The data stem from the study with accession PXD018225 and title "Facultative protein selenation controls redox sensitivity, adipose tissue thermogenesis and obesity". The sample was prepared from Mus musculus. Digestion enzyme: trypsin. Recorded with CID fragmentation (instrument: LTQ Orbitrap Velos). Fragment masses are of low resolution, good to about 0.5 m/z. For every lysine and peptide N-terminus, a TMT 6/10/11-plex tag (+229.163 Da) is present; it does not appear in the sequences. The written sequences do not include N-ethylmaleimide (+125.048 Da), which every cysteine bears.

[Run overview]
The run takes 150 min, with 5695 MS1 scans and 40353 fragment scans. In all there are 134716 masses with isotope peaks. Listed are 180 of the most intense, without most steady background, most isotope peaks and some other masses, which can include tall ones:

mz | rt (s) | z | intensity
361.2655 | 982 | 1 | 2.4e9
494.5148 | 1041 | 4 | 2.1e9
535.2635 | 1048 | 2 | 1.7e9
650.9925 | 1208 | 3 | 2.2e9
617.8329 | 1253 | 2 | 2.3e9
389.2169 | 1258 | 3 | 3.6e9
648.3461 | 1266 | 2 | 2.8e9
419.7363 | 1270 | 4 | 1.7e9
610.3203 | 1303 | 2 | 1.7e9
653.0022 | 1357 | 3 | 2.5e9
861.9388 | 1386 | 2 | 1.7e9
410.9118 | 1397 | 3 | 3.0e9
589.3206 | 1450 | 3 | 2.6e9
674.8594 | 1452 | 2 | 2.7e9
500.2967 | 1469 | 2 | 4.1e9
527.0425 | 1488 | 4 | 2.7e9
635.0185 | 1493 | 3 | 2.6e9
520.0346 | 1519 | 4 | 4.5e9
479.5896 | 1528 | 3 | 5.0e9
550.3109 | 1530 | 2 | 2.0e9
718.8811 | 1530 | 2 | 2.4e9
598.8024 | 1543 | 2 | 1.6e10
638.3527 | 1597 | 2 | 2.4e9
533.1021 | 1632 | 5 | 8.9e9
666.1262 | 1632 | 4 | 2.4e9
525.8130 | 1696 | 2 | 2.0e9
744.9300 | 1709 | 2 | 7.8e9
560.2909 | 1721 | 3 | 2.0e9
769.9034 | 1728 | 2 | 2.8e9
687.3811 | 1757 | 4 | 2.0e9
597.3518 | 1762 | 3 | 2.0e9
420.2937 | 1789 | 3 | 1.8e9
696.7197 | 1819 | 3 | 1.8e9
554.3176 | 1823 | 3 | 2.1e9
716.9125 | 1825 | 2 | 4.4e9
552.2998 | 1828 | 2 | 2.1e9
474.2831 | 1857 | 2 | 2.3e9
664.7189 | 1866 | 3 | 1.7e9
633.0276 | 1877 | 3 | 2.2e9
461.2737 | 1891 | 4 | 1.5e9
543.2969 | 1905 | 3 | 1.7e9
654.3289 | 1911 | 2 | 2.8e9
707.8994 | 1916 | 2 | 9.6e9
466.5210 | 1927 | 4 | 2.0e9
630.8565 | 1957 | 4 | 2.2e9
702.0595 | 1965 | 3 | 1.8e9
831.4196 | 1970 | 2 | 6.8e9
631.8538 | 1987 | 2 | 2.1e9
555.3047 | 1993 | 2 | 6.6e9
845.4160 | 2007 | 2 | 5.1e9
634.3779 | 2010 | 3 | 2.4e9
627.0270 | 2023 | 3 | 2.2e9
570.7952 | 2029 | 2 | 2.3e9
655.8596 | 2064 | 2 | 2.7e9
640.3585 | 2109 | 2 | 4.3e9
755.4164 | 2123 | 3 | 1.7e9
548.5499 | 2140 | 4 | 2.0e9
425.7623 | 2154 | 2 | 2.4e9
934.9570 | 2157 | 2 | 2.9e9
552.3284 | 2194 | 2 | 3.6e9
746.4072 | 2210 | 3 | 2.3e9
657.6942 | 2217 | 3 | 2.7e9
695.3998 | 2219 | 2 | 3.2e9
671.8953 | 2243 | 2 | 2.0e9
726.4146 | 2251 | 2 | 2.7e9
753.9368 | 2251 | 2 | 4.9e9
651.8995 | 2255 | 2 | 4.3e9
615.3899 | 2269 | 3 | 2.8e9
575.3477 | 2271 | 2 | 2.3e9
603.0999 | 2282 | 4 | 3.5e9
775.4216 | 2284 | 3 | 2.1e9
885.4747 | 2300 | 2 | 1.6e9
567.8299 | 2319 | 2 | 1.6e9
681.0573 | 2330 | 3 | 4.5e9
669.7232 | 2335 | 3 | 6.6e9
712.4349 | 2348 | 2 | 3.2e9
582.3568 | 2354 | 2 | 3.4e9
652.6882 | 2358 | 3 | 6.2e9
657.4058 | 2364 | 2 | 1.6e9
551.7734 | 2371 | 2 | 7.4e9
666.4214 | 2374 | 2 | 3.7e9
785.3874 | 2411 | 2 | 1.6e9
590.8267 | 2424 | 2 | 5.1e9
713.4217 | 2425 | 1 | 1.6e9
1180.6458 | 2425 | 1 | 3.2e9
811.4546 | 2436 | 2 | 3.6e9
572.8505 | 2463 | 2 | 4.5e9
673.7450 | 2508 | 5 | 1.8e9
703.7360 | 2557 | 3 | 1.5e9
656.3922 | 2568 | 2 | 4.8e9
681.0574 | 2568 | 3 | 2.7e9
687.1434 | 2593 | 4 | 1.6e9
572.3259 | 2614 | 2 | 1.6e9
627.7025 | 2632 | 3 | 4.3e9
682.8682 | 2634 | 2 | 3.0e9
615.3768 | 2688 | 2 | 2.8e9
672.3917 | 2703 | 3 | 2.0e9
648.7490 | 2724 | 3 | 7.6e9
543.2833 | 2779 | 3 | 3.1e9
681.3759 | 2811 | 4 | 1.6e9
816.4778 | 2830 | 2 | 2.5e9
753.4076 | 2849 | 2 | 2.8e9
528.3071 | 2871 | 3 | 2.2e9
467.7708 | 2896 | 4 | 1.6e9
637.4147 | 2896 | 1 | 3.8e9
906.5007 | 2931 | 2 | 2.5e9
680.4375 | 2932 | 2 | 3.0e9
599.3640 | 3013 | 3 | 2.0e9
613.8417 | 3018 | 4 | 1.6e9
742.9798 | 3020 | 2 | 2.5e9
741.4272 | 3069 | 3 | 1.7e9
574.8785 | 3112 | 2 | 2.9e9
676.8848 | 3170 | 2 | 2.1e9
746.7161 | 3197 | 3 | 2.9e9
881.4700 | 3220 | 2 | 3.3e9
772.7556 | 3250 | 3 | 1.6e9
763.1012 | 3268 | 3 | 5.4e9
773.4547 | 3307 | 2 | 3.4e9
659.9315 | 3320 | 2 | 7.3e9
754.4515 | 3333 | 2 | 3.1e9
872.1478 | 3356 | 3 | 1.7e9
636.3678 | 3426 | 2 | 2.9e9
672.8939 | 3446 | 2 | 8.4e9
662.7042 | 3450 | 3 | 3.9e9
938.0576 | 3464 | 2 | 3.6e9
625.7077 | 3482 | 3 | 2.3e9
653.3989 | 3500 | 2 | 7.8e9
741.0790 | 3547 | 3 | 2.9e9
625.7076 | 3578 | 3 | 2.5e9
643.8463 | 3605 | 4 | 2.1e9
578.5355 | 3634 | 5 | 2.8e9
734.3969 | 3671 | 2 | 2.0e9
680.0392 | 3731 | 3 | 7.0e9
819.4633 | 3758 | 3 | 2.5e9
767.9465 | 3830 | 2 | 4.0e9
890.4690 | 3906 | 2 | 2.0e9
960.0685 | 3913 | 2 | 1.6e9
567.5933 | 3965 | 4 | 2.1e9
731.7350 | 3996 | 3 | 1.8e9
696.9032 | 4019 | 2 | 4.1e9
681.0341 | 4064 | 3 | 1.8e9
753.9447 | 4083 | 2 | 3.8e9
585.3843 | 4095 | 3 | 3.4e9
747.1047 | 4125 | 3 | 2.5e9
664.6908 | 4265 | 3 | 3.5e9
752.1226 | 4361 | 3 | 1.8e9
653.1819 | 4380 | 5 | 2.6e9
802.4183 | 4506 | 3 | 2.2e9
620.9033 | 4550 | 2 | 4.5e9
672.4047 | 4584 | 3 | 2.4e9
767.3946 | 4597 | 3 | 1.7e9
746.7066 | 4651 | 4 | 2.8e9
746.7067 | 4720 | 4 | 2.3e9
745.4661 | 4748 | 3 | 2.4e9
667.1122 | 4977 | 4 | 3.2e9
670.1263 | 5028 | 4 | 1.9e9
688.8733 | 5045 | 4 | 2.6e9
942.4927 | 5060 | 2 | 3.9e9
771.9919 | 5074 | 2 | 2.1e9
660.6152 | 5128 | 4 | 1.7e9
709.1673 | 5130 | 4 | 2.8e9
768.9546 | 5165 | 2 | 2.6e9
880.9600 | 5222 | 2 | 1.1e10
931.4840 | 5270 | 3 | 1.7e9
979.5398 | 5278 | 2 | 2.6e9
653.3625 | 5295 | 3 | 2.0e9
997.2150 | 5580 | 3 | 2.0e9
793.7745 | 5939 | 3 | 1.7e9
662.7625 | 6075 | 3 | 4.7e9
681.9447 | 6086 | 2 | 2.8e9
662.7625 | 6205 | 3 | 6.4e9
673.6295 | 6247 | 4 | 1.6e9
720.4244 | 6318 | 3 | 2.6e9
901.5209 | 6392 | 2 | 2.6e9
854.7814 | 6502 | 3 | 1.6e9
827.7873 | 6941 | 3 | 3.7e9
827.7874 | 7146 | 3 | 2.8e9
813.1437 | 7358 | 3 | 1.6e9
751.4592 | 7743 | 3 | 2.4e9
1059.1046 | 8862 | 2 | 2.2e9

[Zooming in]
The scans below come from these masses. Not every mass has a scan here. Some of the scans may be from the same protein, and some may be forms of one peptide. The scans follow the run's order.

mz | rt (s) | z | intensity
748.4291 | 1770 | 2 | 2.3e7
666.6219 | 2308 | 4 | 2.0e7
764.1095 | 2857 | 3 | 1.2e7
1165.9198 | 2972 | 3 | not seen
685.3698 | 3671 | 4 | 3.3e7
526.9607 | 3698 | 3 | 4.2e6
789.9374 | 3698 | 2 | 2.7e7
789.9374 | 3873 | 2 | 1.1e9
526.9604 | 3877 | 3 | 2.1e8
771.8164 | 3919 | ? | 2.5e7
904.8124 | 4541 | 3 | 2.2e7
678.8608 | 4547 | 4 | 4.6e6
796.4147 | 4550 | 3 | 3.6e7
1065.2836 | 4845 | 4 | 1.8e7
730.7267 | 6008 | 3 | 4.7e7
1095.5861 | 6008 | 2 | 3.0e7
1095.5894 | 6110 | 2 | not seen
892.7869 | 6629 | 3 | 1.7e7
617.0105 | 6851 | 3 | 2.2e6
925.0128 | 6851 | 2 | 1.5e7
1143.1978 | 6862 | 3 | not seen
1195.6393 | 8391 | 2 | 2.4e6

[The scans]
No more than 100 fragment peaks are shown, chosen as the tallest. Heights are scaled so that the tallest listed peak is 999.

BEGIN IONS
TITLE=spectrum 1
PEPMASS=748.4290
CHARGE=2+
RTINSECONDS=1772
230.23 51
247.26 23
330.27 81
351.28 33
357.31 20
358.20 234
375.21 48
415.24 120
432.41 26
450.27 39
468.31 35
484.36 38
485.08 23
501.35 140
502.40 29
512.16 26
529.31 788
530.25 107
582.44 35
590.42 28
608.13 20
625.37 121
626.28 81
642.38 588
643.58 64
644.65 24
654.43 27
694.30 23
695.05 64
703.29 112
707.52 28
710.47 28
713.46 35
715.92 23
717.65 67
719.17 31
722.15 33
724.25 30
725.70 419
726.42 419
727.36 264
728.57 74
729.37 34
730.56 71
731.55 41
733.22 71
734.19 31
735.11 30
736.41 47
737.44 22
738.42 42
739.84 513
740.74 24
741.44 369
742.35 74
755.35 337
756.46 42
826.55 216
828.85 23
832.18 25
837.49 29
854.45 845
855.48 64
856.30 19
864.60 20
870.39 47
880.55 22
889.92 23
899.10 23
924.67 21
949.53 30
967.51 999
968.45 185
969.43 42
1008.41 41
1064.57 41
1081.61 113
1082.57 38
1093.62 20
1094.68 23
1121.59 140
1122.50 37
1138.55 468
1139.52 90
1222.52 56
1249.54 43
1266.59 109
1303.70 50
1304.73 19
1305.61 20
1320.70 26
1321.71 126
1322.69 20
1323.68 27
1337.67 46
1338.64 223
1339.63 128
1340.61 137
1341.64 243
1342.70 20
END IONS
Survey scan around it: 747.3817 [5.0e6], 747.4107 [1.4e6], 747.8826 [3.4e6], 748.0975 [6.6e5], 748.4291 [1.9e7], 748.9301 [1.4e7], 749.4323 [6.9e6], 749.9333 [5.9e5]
Sequences that fit:
1) QGNPEVPGITVR (prob. 99%)
What each peak is:
330.27,a(1)
358.20,b(1)
375.21,y(3)
415.24,b(2)
501.35,a(3)
512.16,b(3)-NH3
529.31,b(3)
530.25,b(3) iso1
625.37,y(6)-NH3
626.28,b(4)
642.38,y(6)
643.58,y(6) iso1
738.42,b(5)-NH3
739.84,parent-H2O++
741.44,y(7)
742.35,y(7) iso1
755.35,b(5)
756.46,b(5) iso1
837.49,b(6)-NH3
854.45,b(6)
855.48,b(6) iso1
870.39,y(8)
949.53,y(9)-H2O
967.51,y(9)
968.45,y(9) iso1
1064.57,y(10)-NH3
1081.61,y(10)
1082.57,y(10) iso1
1093.62,a(9)
1121.59,b(9)
1122.50,b(9) iso1
1138.55,y(11)
1139.52,y(11) iso1
1303.70,b(11)-H2O
1321.71,b(11)
1322.69,b(11) iso1

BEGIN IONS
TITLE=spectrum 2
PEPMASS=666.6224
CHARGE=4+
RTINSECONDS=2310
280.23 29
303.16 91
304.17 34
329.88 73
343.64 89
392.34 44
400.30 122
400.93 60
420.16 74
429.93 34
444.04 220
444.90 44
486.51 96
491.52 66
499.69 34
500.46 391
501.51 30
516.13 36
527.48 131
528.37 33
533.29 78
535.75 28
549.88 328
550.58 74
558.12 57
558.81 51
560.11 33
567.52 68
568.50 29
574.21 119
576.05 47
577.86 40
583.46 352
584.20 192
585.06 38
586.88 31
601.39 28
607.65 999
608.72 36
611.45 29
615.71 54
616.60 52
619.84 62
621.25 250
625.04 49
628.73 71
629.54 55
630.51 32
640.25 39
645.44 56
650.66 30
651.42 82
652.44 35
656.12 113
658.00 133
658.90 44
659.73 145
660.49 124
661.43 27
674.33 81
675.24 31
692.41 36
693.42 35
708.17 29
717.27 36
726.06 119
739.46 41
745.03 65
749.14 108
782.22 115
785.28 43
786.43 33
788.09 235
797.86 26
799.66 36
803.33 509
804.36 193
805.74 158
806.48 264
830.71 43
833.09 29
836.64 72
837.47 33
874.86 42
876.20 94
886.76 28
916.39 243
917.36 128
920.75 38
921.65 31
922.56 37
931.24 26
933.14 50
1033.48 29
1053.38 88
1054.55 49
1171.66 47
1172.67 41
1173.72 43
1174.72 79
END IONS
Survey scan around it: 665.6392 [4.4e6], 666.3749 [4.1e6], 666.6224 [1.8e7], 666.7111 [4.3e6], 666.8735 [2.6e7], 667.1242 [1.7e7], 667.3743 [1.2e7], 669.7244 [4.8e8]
Sequences that fit:
1) KVLSLVDDPANHIENQEQR (prob. 99%)
What each peak is:
303.16,y(2)
343.64,b(2)++
400.30,b(3)++
444.04,b(4)++
500.46,b(5)++
527.48,y(8)++
549.88,b(6)++
583.46,b(12)+++
584.20,y(9)++
607.65,b(7)++
621.25,b(13)+++
674.33,y(5)
675.24,y(5) iso1
726.06,y(12)++
749.14,b(10)++
788.09,b(17)+++
799.66,b(3)
803.33,y(6)
804.36,y(6) iso1
886.76,b(4)
916.39,y(7)
917.36,y(7) iso1
1053.38,y(8)
1054.55,y(8) iso1

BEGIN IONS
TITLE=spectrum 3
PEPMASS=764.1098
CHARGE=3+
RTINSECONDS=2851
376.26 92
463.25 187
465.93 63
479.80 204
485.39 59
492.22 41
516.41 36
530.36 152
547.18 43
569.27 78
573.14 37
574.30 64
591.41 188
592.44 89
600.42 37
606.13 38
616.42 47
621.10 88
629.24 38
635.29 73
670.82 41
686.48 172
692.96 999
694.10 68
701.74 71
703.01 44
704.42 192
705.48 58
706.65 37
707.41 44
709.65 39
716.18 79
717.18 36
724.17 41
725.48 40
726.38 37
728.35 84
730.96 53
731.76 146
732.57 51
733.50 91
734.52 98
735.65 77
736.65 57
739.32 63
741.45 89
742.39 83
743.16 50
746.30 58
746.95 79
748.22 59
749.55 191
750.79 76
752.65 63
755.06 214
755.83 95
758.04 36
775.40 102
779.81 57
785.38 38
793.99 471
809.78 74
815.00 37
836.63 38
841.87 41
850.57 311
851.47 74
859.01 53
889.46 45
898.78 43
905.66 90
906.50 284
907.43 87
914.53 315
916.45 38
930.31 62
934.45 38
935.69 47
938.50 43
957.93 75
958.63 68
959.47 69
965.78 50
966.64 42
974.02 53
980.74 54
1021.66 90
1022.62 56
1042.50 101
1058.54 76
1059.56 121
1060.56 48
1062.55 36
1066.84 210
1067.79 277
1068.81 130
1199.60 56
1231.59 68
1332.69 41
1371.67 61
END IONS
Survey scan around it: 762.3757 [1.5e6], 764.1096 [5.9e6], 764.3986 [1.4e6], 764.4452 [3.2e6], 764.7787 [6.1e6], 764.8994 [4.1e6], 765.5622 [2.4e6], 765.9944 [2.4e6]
Sequences that fit:
1) NAKGETPLDMALQSK (prob. 99%)
What each peak is:
376.26,y(1)
463.25,y(2)
479.80,b(5)++
530.36,b(6)++
574.30,y(3)-NH3
591.41,y(3)
592.44,y(3) iso1
616.42,y(9)++
686.48,y(4)-H2O
692.96,b(9)++
704.42,y(4)
705.48,y(4) iso1
731.76,y(11)++
749.55,b(10)-H2O++
775.40,y(5)
793.99,b(11)++
850.57,b(12)++
889.46,y(6)-NH3
905.66,b(13)-H2O++
906.50,y(6)
907.43,y(6) iso1
914.53,b(13)++
938.50,y(13)++
958.63,b(5)
974.02,y(14)++
1021.66,y(7)
1022.62,y(7) iso1
1042.50,b(6)-NH3
1059.56,b(6)
1060.56,b(6) iso1
1231.59,y(9)
1332.69,y(10)

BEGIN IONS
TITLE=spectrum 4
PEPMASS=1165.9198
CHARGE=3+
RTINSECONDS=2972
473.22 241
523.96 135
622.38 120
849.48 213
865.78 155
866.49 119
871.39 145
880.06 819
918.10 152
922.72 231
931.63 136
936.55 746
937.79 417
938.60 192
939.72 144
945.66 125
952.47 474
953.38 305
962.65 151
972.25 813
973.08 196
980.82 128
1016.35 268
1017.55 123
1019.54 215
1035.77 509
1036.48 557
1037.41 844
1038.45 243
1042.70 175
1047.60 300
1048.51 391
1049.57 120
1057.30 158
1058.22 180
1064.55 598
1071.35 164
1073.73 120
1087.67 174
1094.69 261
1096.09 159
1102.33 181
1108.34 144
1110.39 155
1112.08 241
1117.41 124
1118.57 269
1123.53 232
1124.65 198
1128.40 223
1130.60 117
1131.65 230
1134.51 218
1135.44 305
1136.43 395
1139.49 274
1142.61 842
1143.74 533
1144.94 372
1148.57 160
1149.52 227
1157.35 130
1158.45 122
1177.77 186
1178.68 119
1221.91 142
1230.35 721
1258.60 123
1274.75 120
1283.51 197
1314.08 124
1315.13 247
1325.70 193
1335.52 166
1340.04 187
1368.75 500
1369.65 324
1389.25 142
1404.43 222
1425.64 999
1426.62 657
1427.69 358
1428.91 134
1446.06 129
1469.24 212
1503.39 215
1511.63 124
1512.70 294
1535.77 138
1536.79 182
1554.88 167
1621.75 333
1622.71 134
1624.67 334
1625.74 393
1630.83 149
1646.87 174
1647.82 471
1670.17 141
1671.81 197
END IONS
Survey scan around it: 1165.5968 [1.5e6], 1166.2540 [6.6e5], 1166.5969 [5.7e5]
Sequences that fit:
1) SASMNESTPTGITDHIAQGPEPNLEESPK (prob. 99%)
What each peak is:
473.22,y(2)
849.48,b(6)
880.06,b(15)++
931.63,y(6)
936.55,b(16)++ or b(7)
972.25,b(17)++
1019.54,b(8)-H2O
1036.48,b(18)++
1037.41,b(8)
1038.45,b(8) iso1
1064.55,b(19)++
1117.41,b(9)-NH3
1134.51,b(9)
1142.61,y(8)
1143.74,y(8) iso1
1177.77,b(21)++
1230.35,y(21)++
1340.04,b(24)++
1368.75,y(10)
1369.65,y(10) iso1
1404.43,b(25)++
1425.64,y(11)
1426.62,y(11) iso1
1446.06,y(25)++
1535.77,y(12)-H2O
1536.79,y(12)-NH3
1554.88,y(27)++
1621.75,b(14)
1622.71,b(14) iso1
1624.67,y(13)
1625.74,y(13) iso1

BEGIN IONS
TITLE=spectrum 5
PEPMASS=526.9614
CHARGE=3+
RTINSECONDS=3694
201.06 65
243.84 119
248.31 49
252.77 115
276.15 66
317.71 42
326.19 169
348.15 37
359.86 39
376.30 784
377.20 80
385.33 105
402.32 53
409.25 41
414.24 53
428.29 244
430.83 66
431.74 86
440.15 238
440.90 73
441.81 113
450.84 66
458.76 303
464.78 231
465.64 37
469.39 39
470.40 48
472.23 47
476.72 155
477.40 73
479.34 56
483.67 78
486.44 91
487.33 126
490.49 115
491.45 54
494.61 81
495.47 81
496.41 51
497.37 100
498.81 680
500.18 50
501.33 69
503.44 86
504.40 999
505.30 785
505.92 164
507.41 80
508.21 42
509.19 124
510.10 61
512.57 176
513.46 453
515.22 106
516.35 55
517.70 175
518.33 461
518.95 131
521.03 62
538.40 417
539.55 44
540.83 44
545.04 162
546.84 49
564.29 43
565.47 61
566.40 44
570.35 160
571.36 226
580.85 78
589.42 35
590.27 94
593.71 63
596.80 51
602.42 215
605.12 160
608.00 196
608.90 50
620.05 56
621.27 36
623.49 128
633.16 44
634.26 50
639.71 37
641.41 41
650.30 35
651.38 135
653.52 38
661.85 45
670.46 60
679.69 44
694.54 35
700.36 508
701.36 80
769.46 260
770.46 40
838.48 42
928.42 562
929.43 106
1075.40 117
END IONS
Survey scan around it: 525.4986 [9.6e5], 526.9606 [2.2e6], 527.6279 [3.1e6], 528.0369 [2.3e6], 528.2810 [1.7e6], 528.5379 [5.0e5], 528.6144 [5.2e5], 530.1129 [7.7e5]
Sequences that fit:
1) ELVECFQK (prob. 99%)
What each peak is:
252.77,y(2)++
326.19,y(3)++
376.30,y(1)
377.20,y(1) iso1
440.15,y(4)++
464.78,b(5)++
472.23,b(2)
487.33,y(2)-NH3
504.40,y(2)
538.40,b(6)++
571.36,b(3)
651.38,y(3)
700.36,b(4)
701.36,b(4) iso1
928.42,b(5)
929.43,b(5) iso1
1075.40,b(6)

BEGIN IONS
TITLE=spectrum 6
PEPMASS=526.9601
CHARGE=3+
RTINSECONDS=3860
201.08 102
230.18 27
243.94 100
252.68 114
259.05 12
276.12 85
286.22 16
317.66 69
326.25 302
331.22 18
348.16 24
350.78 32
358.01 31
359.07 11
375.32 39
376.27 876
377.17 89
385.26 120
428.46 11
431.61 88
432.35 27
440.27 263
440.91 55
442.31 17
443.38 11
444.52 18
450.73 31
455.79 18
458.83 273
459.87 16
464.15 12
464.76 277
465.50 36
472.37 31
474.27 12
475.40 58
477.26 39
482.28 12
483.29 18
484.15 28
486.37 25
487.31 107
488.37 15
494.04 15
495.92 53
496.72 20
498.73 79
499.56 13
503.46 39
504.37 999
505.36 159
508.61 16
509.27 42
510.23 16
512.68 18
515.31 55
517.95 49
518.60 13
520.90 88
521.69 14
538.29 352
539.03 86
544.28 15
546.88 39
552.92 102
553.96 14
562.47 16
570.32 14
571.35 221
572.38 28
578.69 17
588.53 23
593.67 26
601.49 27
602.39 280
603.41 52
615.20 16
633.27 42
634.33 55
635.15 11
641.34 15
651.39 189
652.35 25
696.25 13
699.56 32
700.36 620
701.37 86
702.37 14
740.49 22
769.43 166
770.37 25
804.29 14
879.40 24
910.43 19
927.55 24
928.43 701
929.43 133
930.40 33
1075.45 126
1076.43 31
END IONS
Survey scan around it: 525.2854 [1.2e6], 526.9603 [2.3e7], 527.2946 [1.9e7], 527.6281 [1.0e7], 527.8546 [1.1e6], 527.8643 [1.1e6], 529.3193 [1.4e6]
The same precursor as scan 5, but 3 min later. Recurring here: scan 5's b(6), b(6)++, y(1), y(2), y(2)++, y(3), y(3)++ and y(4)++.
Sequences that fit:
1) ELVECFQK (prob. 99%)
What each peak is:
252.68,y(2)++
326.25,y(3)++
350.78,b(4)++
376.27,y(1)
377.17,y(1) iso1
440.27,y(4)++
464.76,b(5)++
472.37,b(2)
486.37,y(2)-H2O
487.31,y(2)-NH3
488.37,y(2)-NH3 iso1
504.37,y(2)
505.36,y(2) iso1
520.90,parent-H2O+++
538.29,b(6)++
571.35,b(3)
572.38,b(3) iso1
602.39,b(7)++
634.33,y(3)-NH3
635.15,y(3)-NH3 iso1
651.39,y(3)
652.35,y(3) iso1
700.36,b(4)
701.37,b(4) iso1
879.40,y(4)
928.43,b(5)
929.43,b(5) iso1
1075.45,b(6)
1076.43,b(6) iso1

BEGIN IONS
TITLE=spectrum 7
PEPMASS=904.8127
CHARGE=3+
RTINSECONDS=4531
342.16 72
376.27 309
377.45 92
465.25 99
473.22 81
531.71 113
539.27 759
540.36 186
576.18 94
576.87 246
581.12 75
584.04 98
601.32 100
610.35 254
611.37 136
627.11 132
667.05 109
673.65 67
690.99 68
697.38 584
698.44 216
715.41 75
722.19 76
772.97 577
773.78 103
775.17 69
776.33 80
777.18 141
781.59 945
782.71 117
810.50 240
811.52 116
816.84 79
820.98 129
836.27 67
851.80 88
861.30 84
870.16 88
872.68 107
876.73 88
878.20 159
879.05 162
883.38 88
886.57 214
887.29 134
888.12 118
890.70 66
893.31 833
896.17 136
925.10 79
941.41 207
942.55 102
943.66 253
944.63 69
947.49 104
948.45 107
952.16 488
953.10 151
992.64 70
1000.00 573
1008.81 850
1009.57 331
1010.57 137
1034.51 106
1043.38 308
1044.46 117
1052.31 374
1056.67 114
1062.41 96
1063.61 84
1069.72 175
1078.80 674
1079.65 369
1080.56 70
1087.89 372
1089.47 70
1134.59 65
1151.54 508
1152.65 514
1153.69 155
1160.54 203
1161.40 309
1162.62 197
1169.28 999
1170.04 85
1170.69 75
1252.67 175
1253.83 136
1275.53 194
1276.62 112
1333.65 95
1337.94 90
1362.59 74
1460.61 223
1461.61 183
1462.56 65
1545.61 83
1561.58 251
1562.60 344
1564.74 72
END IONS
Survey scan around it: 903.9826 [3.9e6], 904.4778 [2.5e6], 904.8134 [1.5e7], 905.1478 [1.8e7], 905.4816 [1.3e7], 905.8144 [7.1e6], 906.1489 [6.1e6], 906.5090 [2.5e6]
Sequences that fit:
1) GQSVNMTDVNGQTPLMLSAYK (prob. 99%)
What each peak is:
376.27,y(1)
377.45,y(1) iso1
539.27,y(2)
540.36,y(2) iso1
601.32,b(4)
610.35,y(3)
611.37,y(3) iso1
667.05,b(11)++
690.99,y(10)++
697.38,y(4)
698.44,y(4) iso1
715.41,b(5)
776.33,y(12)++
781.59,b(13)++
810.50,y(5)
811.52,y(5) iso1
816.84,y(13)-H2O++
820.98,b(14)-H2O++
883.38,y(14)++
886.57,b(15)++
925.10,y(15)-H2O++
941.41,y(6)
942.55,y(6) iso1
947.49,b(7)
952.16,b(16)++
1000.00,y(16)++
1008.81,b(17)++
1034.51,a(8)
1052.31,b(18)++
1056.67,y(17)++
1062.41,b(8)
1087.89,b(19)++
1134.59,y(8)-NH3
1151.54,y(8)
1161.40,b(9)
1169.28,b(20)++
1252.67,y(9)
1253.83,y(9) iso1
1275.53,b(10)
1276.62,b(10) iso1
1460.61,b(12)
1461.61,b(12) iso1

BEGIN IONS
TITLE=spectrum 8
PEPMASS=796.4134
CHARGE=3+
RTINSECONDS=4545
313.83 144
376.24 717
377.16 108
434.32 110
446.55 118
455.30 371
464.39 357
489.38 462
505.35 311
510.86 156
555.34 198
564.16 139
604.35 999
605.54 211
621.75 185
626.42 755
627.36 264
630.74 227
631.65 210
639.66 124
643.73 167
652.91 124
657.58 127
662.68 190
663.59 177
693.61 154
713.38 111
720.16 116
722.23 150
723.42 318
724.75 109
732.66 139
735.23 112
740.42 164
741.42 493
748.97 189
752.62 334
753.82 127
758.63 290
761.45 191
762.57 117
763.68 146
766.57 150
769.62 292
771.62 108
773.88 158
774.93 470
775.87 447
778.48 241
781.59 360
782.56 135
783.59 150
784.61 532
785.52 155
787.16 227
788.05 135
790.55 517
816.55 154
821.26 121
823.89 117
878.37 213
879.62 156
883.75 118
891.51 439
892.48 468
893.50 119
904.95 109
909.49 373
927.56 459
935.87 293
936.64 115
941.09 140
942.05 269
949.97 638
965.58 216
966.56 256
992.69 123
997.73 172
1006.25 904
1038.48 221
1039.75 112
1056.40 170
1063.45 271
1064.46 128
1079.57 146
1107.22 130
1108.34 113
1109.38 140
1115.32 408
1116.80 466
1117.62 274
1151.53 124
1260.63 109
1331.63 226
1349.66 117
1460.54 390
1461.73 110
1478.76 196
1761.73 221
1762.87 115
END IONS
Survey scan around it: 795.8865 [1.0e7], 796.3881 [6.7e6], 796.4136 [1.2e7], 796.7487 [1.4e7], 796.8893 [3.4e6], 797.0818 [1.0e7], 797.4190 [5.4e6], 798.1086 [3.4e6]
Sequences that fit:
1) FGAVWTGDNTAE(-h2o)WDHLK (prob. 60%)
2) FGAVWTGDNT(-h2o)AEWDHLK (prob. 20%)
What each peak is, taking the likeliest candidate:
313.83,y(3)++
376.24,y(1)
434.32,b(2)
464.39,y(5)++
489.38,y(2)
505.35,b(3)
555.34,y(7)++
604.35,b(4)
605.54,b(4) iso1
626.42,y(3)
627.36,y(3) iso1
723.42,y(4)-H2O
741.42,y(4)
748.97,y(11)++
823.89,b(13)++
891.51,b(6)
892.48,y(13)++
909.49,y(5)-H2O
927.56,y(5)
941.09,b(15)-H2O++
942.05,y(14)++
949.97,b(15)++
1006.25,y(16)++
1038.48,y(6)
1260.63,b(10)-H2O
1331.63,b(11)-H2O
1349.66,b(11)
1478.76,y(11)-H2O
1761.73,b(14)
1762.87,b(14) iso1

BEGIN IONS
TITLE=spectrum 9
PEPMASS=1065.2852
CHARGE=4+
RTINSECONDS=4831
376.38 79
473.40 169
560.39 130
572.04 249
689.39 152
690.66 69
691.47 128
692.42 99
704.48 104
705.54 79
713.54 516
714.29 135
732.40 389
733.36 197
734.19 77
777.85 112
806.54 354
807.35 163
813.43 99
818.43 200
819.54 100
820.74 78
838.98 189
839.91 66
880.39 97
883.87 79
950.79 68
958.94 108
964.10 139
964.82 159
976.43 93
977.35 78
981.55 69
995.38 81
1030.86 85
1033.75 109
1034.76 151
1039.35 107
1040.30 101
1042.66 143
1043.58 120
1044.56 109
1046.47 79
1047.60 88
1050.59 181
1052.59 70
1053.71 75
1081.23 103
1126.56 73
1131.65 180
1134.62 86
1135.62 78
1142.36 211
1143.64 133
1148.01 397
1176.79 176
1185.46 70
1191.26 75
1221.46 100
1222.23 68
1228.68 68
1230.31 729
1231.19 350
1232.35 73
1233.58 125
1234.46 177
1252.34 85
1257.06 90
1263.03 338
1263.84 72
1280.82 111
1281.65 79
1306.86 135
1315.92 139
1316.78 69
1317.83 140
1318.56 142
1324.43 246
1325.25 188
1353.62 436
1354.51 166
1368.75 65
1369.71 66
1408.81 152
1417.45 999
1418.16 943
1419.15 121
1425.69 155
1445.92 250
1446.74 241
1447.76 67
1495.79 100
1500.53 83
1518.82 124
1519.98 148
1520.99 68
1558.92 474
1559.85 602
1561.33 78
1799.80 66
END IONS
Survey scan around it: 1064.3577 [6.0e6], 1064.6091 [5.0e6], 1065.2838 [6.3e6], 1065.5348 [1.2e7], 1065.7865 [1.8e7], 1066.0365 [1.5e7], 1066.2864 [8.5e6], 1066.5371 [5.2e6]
Relative to scan 4, the neutral mass is about 762.37 Da heavier. Shared peaks include that scan's y(2), y(11) and y(21)++. Shifted by that mass, divided by the ion's charge: scan 4's b(8) to 1799.80 (b(14) here), b(17)++ to 1353.62 (b(23)++ here), b(18)++ to 1417.45 (b(24)++ here), b(21)++ to 1558.92 (b(27)++ here).
Sequences that fit:
1) YEPIPFSASM(ox)NESTPTGITDHIAQGPEPNLEESPK (prob. 99%)
What each peak is:
376.38,y(1)
473.40,y(2)
560.39,y(3)
572.04,y(8)++
689.39,y(4)
713.54,y(11)++
732.40,b(4)
733.36,b(4) iso1
806.54,b(12)++
818.43,y(5)
819.54,y(5) iso1
976.43,b(6)
1134.62,b(8)
1135.62,b(8) iso1
1221.46,b(9) or y(21)-H2O++
1230.31,y(21)++
1280.82,y(22)++
1317.83,b(22)++
1324.43,y(23)++
1353.62,b(23)++
1417.45,b(24)++
1425.69,y(11)
1445.92,y(25)++ or b(25)++
1558.92,b(27)++
1799.80,b(14)

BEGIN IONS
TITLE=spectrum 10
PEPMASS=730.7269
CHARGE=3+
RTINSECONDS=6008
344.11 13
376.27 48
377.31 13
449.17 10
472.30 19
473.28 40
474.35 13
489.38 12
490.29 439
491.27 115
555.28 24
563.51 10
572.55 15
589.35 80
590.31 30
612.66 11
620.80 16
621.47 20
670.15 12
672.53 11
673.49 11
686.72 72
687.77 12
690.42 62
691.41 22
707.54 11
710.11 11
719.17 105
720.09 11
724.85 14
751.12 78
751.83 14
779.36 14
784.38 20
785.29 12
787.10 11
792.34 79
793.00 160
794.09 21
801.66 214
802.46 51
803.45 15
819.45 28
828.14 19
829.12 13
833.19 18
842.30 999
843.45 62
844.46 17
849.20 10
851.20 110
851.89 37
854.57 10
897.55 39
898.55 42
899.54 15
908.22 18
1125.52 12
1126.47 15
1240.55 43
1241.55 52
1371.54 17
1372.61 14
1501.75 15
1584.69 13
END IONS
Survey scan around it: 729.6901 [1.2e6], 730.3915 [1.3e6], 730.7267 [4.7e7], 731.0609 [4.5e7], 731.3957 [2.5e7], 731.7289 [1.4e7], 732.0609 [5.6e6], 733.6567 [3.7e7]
Sequences that fit:
1) ILVDNLCDMETVNK (prob. 99%)
What each peak is:
376.27,y(1)
377.31,y(1) iso1
473.28,y(2)-NH3
474.35,y(2)-NH3 iso1
490.29,y(2)
491.27,y(2) iso1
555.28,b(3)
589.35,y(3)
590.31,y(3) iso1
690.42,y(4)
691.41,y(4) iso1
751.12,b(10)++
784.38,b(5)
785.29,b(5) iso1
792.34,b(11)-H2O++
801.66,b(11)++
819.45,y(5)
842.30,b(12)-H2O++
851.20,b(12)++
897.55,b(6)
1240.55,b(8)

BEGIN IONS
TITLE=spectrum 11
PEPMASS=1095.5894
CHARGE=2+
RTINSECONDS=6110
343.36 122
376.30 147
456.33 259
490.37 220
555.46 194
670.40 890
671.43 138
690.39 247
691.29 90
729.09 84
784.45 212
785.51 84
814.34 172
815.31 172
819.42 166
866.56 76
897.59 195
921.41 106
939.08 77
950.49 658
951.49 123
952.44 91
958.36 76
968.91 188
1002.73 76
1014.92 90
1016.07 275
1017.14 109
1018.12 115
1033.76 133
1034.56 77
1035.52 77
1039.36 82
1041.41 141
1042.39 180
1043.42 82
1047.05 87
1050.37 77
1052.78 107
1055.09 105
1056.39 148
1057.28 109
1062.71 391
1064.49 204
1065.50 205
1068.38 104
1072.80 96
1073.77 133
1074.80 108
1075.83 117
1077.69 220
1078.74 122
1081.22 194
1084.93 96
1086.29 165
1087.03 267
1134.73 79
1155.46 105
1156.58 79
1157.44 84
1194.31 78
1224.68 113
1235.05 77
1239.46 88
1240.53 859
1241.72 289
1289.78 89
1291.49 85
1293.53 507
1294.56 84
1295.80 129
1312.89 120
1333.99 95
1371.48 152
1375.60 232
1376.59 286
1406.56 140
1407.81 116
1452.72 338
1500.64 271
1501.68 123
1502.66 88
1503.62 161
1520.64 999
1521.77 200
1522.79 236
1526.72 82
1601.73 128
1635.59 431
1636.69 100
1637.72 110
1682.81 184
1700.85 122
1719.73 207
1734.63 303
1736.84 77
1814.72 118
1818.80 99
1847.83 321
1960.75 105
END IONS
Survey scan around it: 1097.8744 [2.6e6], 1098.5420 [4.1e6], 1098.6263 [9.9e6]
The same neutral mass as scan 10, in a different charge state, but 2 min later. Shared peaks include that scan's b(3), b(5), b(6), b(8), y(1), y(2), y(4) and y(5).
Sequences that fit:
1) ILVDNLCDMETVNK (prob. 99%)
What each peak is:
376.30,y(1)
456.33,b(2)
490.37,y(2)
555.46,b(3)
670.40,b(4)
671.43,b(4) iso1
690.39,y(4)
691.29,y(4) iso1
784.45,b(5)
785.51,b(5) iso1
819.42,y(5)
897.59,b(6)
950.49,y(6)
951.49,y(6) iso1
1065.50,y(7)
1240.53,b(8)
1241.72,b(8) iso1
1293.53,y(8)
1294.56,y(8) iso1
1371.48,b(9)
1406.56,y(9)
1500.64,b(10)
1501.68,b(10) iso1
1503.62,y(10)-NH3
1520.64,y(10)
1521.77,y(10) iso1
1601.73,b(11)
1635.59,y(11)
1636.69,y(11) iso1
1682.81,b(12)-H2O
1700.85,b(12)
1734.63,y(12)
1814.72,b(13)
1847.83,y(13)

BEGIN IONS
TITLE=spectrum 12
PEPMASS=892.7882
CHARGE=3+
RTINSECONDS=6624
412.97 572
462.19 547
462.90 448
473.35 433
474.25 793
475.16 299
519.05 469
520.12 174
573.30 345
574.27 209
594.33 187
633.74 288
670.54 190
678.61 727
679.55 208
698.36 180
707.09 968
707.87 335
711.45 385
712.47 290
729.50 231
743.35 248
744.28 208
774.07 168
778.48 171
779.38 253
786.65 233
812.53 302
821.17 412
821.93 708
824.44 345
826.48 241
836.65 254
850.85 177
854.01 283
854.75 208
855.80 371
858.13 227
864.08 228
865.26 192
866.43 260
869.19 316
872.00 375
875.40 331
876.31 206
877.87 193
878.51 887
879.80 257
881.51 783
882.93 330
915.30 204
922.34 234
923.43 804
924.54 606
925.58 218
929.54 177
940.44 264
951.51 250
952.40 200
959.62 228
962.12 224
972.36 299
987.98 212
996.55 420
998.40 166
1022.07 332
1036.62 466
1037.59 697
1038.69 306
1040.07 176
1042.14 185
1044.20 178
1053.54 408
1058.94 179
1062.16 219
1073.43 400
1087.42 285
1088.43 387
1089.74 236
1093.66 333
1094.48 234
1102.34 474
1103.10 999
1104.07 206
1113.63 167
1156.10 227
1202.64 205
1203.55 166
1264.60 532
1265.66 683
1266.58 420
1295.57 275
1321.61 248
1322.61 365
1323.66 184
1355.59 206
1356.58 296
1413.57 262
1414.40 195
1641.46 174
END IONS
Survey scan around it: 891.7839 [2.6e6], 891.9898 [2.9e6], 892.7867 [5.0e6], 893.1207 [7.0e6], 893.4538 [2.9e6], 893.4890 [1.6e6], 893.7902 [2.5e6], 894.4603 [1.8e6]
Sequences that fit:
1) SPPTVLVICGPGNN(deam)GGDGLVCAR (prob. 95%)
What each peak is:
474.25,y(3)
475.16,y(3) iso1
573.30,y(4)
594.33,b(4)-H2O
678.61,y(13)++
707.09,y(14)++
711.45,b(5)
729.50,b(12)-H2O++
743.35,y(6)
821.17,y(15)++
824.44,b(6)
877.87,y(16)++
881.51,b(15)++
915.30,y(8)
923.43,b(7)
924.54,b(7) iso1
972.36,y(9)
1036.62,b(8)
1087.42,y(10)
1102.34,b(20)++
1264.60,b(9)
1321.61,b(10)
1355.59,y(13)

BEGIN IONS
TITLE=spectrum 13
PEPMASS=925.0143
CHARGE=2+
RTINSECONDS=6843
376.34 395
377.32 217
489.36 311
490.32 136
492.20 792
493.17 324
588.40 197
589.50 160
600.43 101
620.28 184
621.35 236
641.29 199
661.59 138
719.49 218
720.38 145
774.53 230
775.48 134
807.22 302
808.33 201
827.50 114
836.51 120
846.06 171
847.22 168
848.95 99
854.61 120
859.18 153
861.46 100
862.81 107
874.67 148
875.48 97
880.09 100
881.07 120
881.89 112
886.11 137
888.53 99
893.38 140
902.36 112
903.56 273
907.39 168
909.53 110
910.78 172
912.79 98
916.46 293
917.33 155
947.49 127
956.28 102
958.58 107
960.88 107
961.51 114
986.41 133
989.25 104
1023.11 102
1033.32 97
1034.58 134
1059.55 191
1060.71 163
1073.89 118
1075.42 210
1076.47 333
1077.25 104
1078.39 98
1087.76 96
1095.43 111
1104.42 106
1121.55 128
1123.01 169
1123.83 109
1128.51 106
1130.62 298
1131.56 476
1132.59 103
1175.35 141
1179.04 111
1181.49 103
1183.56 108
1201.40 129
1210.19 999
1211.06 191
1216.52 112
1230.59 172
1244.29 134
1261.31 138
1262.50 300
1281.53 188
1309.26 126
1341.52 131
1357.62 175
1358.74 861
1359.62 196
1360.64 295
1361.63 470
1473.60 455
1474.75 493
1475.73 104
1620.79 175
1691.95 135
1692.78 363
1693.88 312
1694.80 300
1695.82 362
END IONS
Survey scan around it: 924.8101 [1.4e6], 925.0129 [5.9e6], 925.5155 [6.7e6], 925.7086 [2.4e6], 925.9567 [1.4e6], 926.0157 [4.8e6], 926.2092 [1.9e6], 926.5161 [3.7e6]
Sequences that fit:
1) FDQVCQWVLK (prob. 99%)
What each peak is:
376.34,y(1)
489.36,y(2)
490.32,y(2) iso1
492.20,b(2)
493.17,b(2) iso1
588.40,y(3)
620.28,b(3)
719.49,b(4)
774.53,y(4)
775.48,y(4) iso1
947.49,b(5)
1075.42,b(6)
1130.62,y(6)
1357.62,y(8)
1360.64,b(8)
1473.60,b(9)
1474.75,b(9) iso1

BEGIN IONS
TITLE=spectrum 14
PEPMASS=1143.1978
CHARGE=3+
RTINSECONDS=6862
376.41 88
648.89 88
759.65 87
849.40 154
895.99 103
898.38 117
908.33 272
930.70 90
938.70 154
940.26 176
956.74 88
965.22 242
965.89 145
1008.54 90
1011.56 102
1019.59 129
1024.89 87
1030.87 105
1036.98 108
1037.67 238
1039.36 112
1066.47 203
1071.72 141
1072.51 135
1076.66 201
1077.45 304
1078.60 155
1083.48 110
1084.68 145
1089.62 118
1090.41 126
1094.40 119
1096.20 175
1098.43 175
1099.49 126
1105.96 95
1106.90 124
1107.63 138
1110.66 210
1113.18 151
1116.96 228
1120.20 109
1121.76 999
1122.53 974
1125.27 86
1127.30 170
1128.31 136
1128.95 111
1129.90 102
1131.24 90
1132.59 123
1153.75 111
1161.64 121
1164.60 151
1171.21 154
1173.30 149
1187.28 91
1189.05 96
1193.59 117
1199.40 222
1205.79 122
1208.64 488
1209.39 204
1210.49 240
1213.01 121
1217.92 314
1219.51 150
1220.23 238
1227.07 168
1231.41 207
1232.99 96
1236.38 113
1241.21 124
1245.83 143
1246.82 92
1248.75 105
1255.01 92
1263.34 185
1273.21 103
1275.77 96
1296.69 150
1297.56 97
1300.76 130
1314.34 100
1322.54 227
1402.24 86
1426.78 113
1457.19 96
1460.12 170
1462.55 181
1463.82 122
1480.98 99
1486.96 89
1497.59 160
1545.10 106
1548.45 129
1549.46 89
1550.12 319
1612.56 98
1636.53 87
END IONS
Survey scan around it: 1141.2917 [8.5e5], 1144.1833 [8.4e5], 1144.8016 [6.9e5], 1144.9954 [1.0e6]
Sequences that fit:
1) MTEEEVEMLVAGHEDSNGCINYEAFVR selected as M+1 (prob. 75%)
What each peak is:
849.40,b(5)
898.38,y(7)
1011.56,y(8)
1077.45,b(7)
1078.60,b(7) iso1
1094.40,b(18)++
1208.64,b(19)++ or b(8)
1296.69,y(10)
1297.56,y(10) iso1
1497.59,y(12)
1612.56,y(13)

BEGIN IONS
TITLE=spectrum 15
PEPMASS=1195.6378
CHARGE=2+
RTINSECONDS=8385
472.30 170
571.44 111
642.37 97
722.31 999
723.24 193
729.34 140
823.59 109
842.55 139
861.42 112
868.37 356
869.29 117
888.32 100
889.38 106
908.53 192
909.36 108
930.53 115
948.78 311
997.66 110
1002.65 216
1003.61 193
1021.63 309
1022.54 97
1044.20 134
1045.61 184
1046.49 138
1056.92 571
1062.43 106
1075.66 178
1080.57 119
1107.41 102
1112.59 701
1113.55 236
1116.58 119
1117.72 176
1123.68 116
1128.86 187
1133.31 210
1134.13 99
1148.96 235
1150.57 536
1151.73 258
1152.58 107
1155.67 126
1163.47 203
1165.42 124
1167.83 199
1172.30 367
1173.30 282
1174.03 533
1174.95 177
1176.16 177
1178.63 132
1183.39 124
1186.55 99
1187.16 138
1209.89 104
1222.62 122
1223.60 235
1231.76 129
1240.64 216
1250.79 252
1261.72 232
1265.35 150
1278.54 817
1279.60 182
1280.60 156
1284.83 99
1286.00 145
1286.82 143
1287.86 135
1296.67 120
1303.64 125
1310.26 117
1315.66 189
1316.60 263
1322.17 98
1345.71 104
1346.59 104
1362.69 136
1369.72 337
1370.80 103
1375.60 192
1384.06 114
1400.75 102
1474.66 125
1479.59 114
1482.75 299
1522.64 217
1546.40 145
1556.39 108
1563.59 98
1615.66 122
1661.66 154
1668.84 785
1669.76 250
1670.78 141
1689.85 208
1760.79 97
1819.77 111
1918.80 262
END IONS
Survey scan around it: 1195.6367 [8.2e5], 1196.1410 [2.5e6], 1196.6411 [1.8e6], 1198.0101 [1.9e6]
Sequences that fit:
1) TYLDWLEQPFPEAVPSLR (prob. 99%)
What each peak is:
472.30,y(4)
571.44,y(5)
642.37,y(6)
722.31,b(4)
723.24,b(4) iso1
868.37,y(8)
869.29,y(8) iso1
908.53,b(5)
909.36,b(5) iso1
948.78,y(16)++
1021.63,b(6)
1022.54,b(6) iso1
1112.59,y(10)
1113.55,y(10) iso1
1150.57,b(7)
1151.73,b(7) iso1
1186.55,parent-H2O++
1222.62,y(11)-H2O
1223.60,y(11)-NH3
1240.64,y(11)
1278.54,b(8)
1279.60,b(8) iso1
1369.72,y(12)
1370.80,y(12) iso1
1375.60,b(9)
1482.75,y(13)
1522.64,b(10)
1668.84,y(14)
1669.76,y(14) iso1

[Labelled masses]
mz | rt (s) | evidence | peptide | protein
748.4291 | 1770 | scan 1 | QGNPEVPGITVR | Ints1
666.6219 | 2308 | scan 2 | KVLSLVDDPANHIENQEQR | Mrpl37
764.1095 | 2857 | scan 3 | NAKGETPLDMALQSK | Zdhhc13
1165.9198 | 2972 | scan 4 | SASMNESTPTGITDHIAQGPEPNLEESPK | Ociad1
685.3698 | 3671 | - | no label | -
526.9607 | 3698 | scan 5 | ELVECFQK | Ech1
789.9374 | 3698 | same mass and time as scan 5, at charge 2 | ELVECFQK | Ech1
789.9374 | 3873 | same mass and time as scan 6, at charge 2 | ELVECFQK | Ech1
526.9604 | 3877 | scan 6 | ELVECFQK | Ech1
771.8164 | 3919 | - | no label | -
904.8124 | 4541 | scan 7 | GQSVNMTDVNGQTPLMLSAYK | Zdhhc13
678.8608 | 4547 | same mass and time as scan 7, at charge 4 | GQSVNMTDVNGQTPLMLSAYK | Zdhhc13
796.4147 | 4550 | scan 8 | FGAVWTGDNTAE(-h2o)WDHLK (uncertain) | Ganab, if the peptide is right
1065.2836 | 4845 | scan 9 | YEPIPFSASM(ox)NESTPTGITDHIAQGPEPNLEESPK | Ociad1
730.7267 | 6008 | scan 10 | ILVDNLCDMETVNK | Ppp1r12a
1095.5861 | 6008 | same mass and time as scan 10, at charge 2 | ILVDNLCDMETVNK | Ppp1r12a
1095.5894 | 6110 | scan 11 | ILVDNLCDMETVNK | Ppp1r12a
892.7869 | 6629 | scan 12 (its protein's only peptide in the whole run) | SPPTVLVICGPGNN(deam)GGDGLVCAR | Naxe (rests on one peptide)
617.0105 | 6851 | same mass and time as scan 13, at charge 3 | FDQVCQWVLK | Mtor
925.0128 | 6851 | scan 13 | FDQVCQWVLK | Mtor
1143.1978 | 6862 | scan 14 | MTEEEVEMLVAGHEDSNGCINYEAFVR selected as M+1 (uncertain) | Myl6, if the peptide is right
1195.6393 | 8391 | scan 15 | TYLDWLEQPFPEAVPSLR | Mboat7

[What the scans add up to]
- Scans 3 and 7: 2 peptides of Palmitoyltransferase ZDHHC13 (Zdhhc13, Q9CWU2). These scans cover residues 172-192 and 247-261 of its 622 residues.
- Scans 4 and 9: 2 peptides of OCIA domain-containing protein 1 (Ociad1, Q9CRD0). These scans cover residues 161-195 of its 247 residues.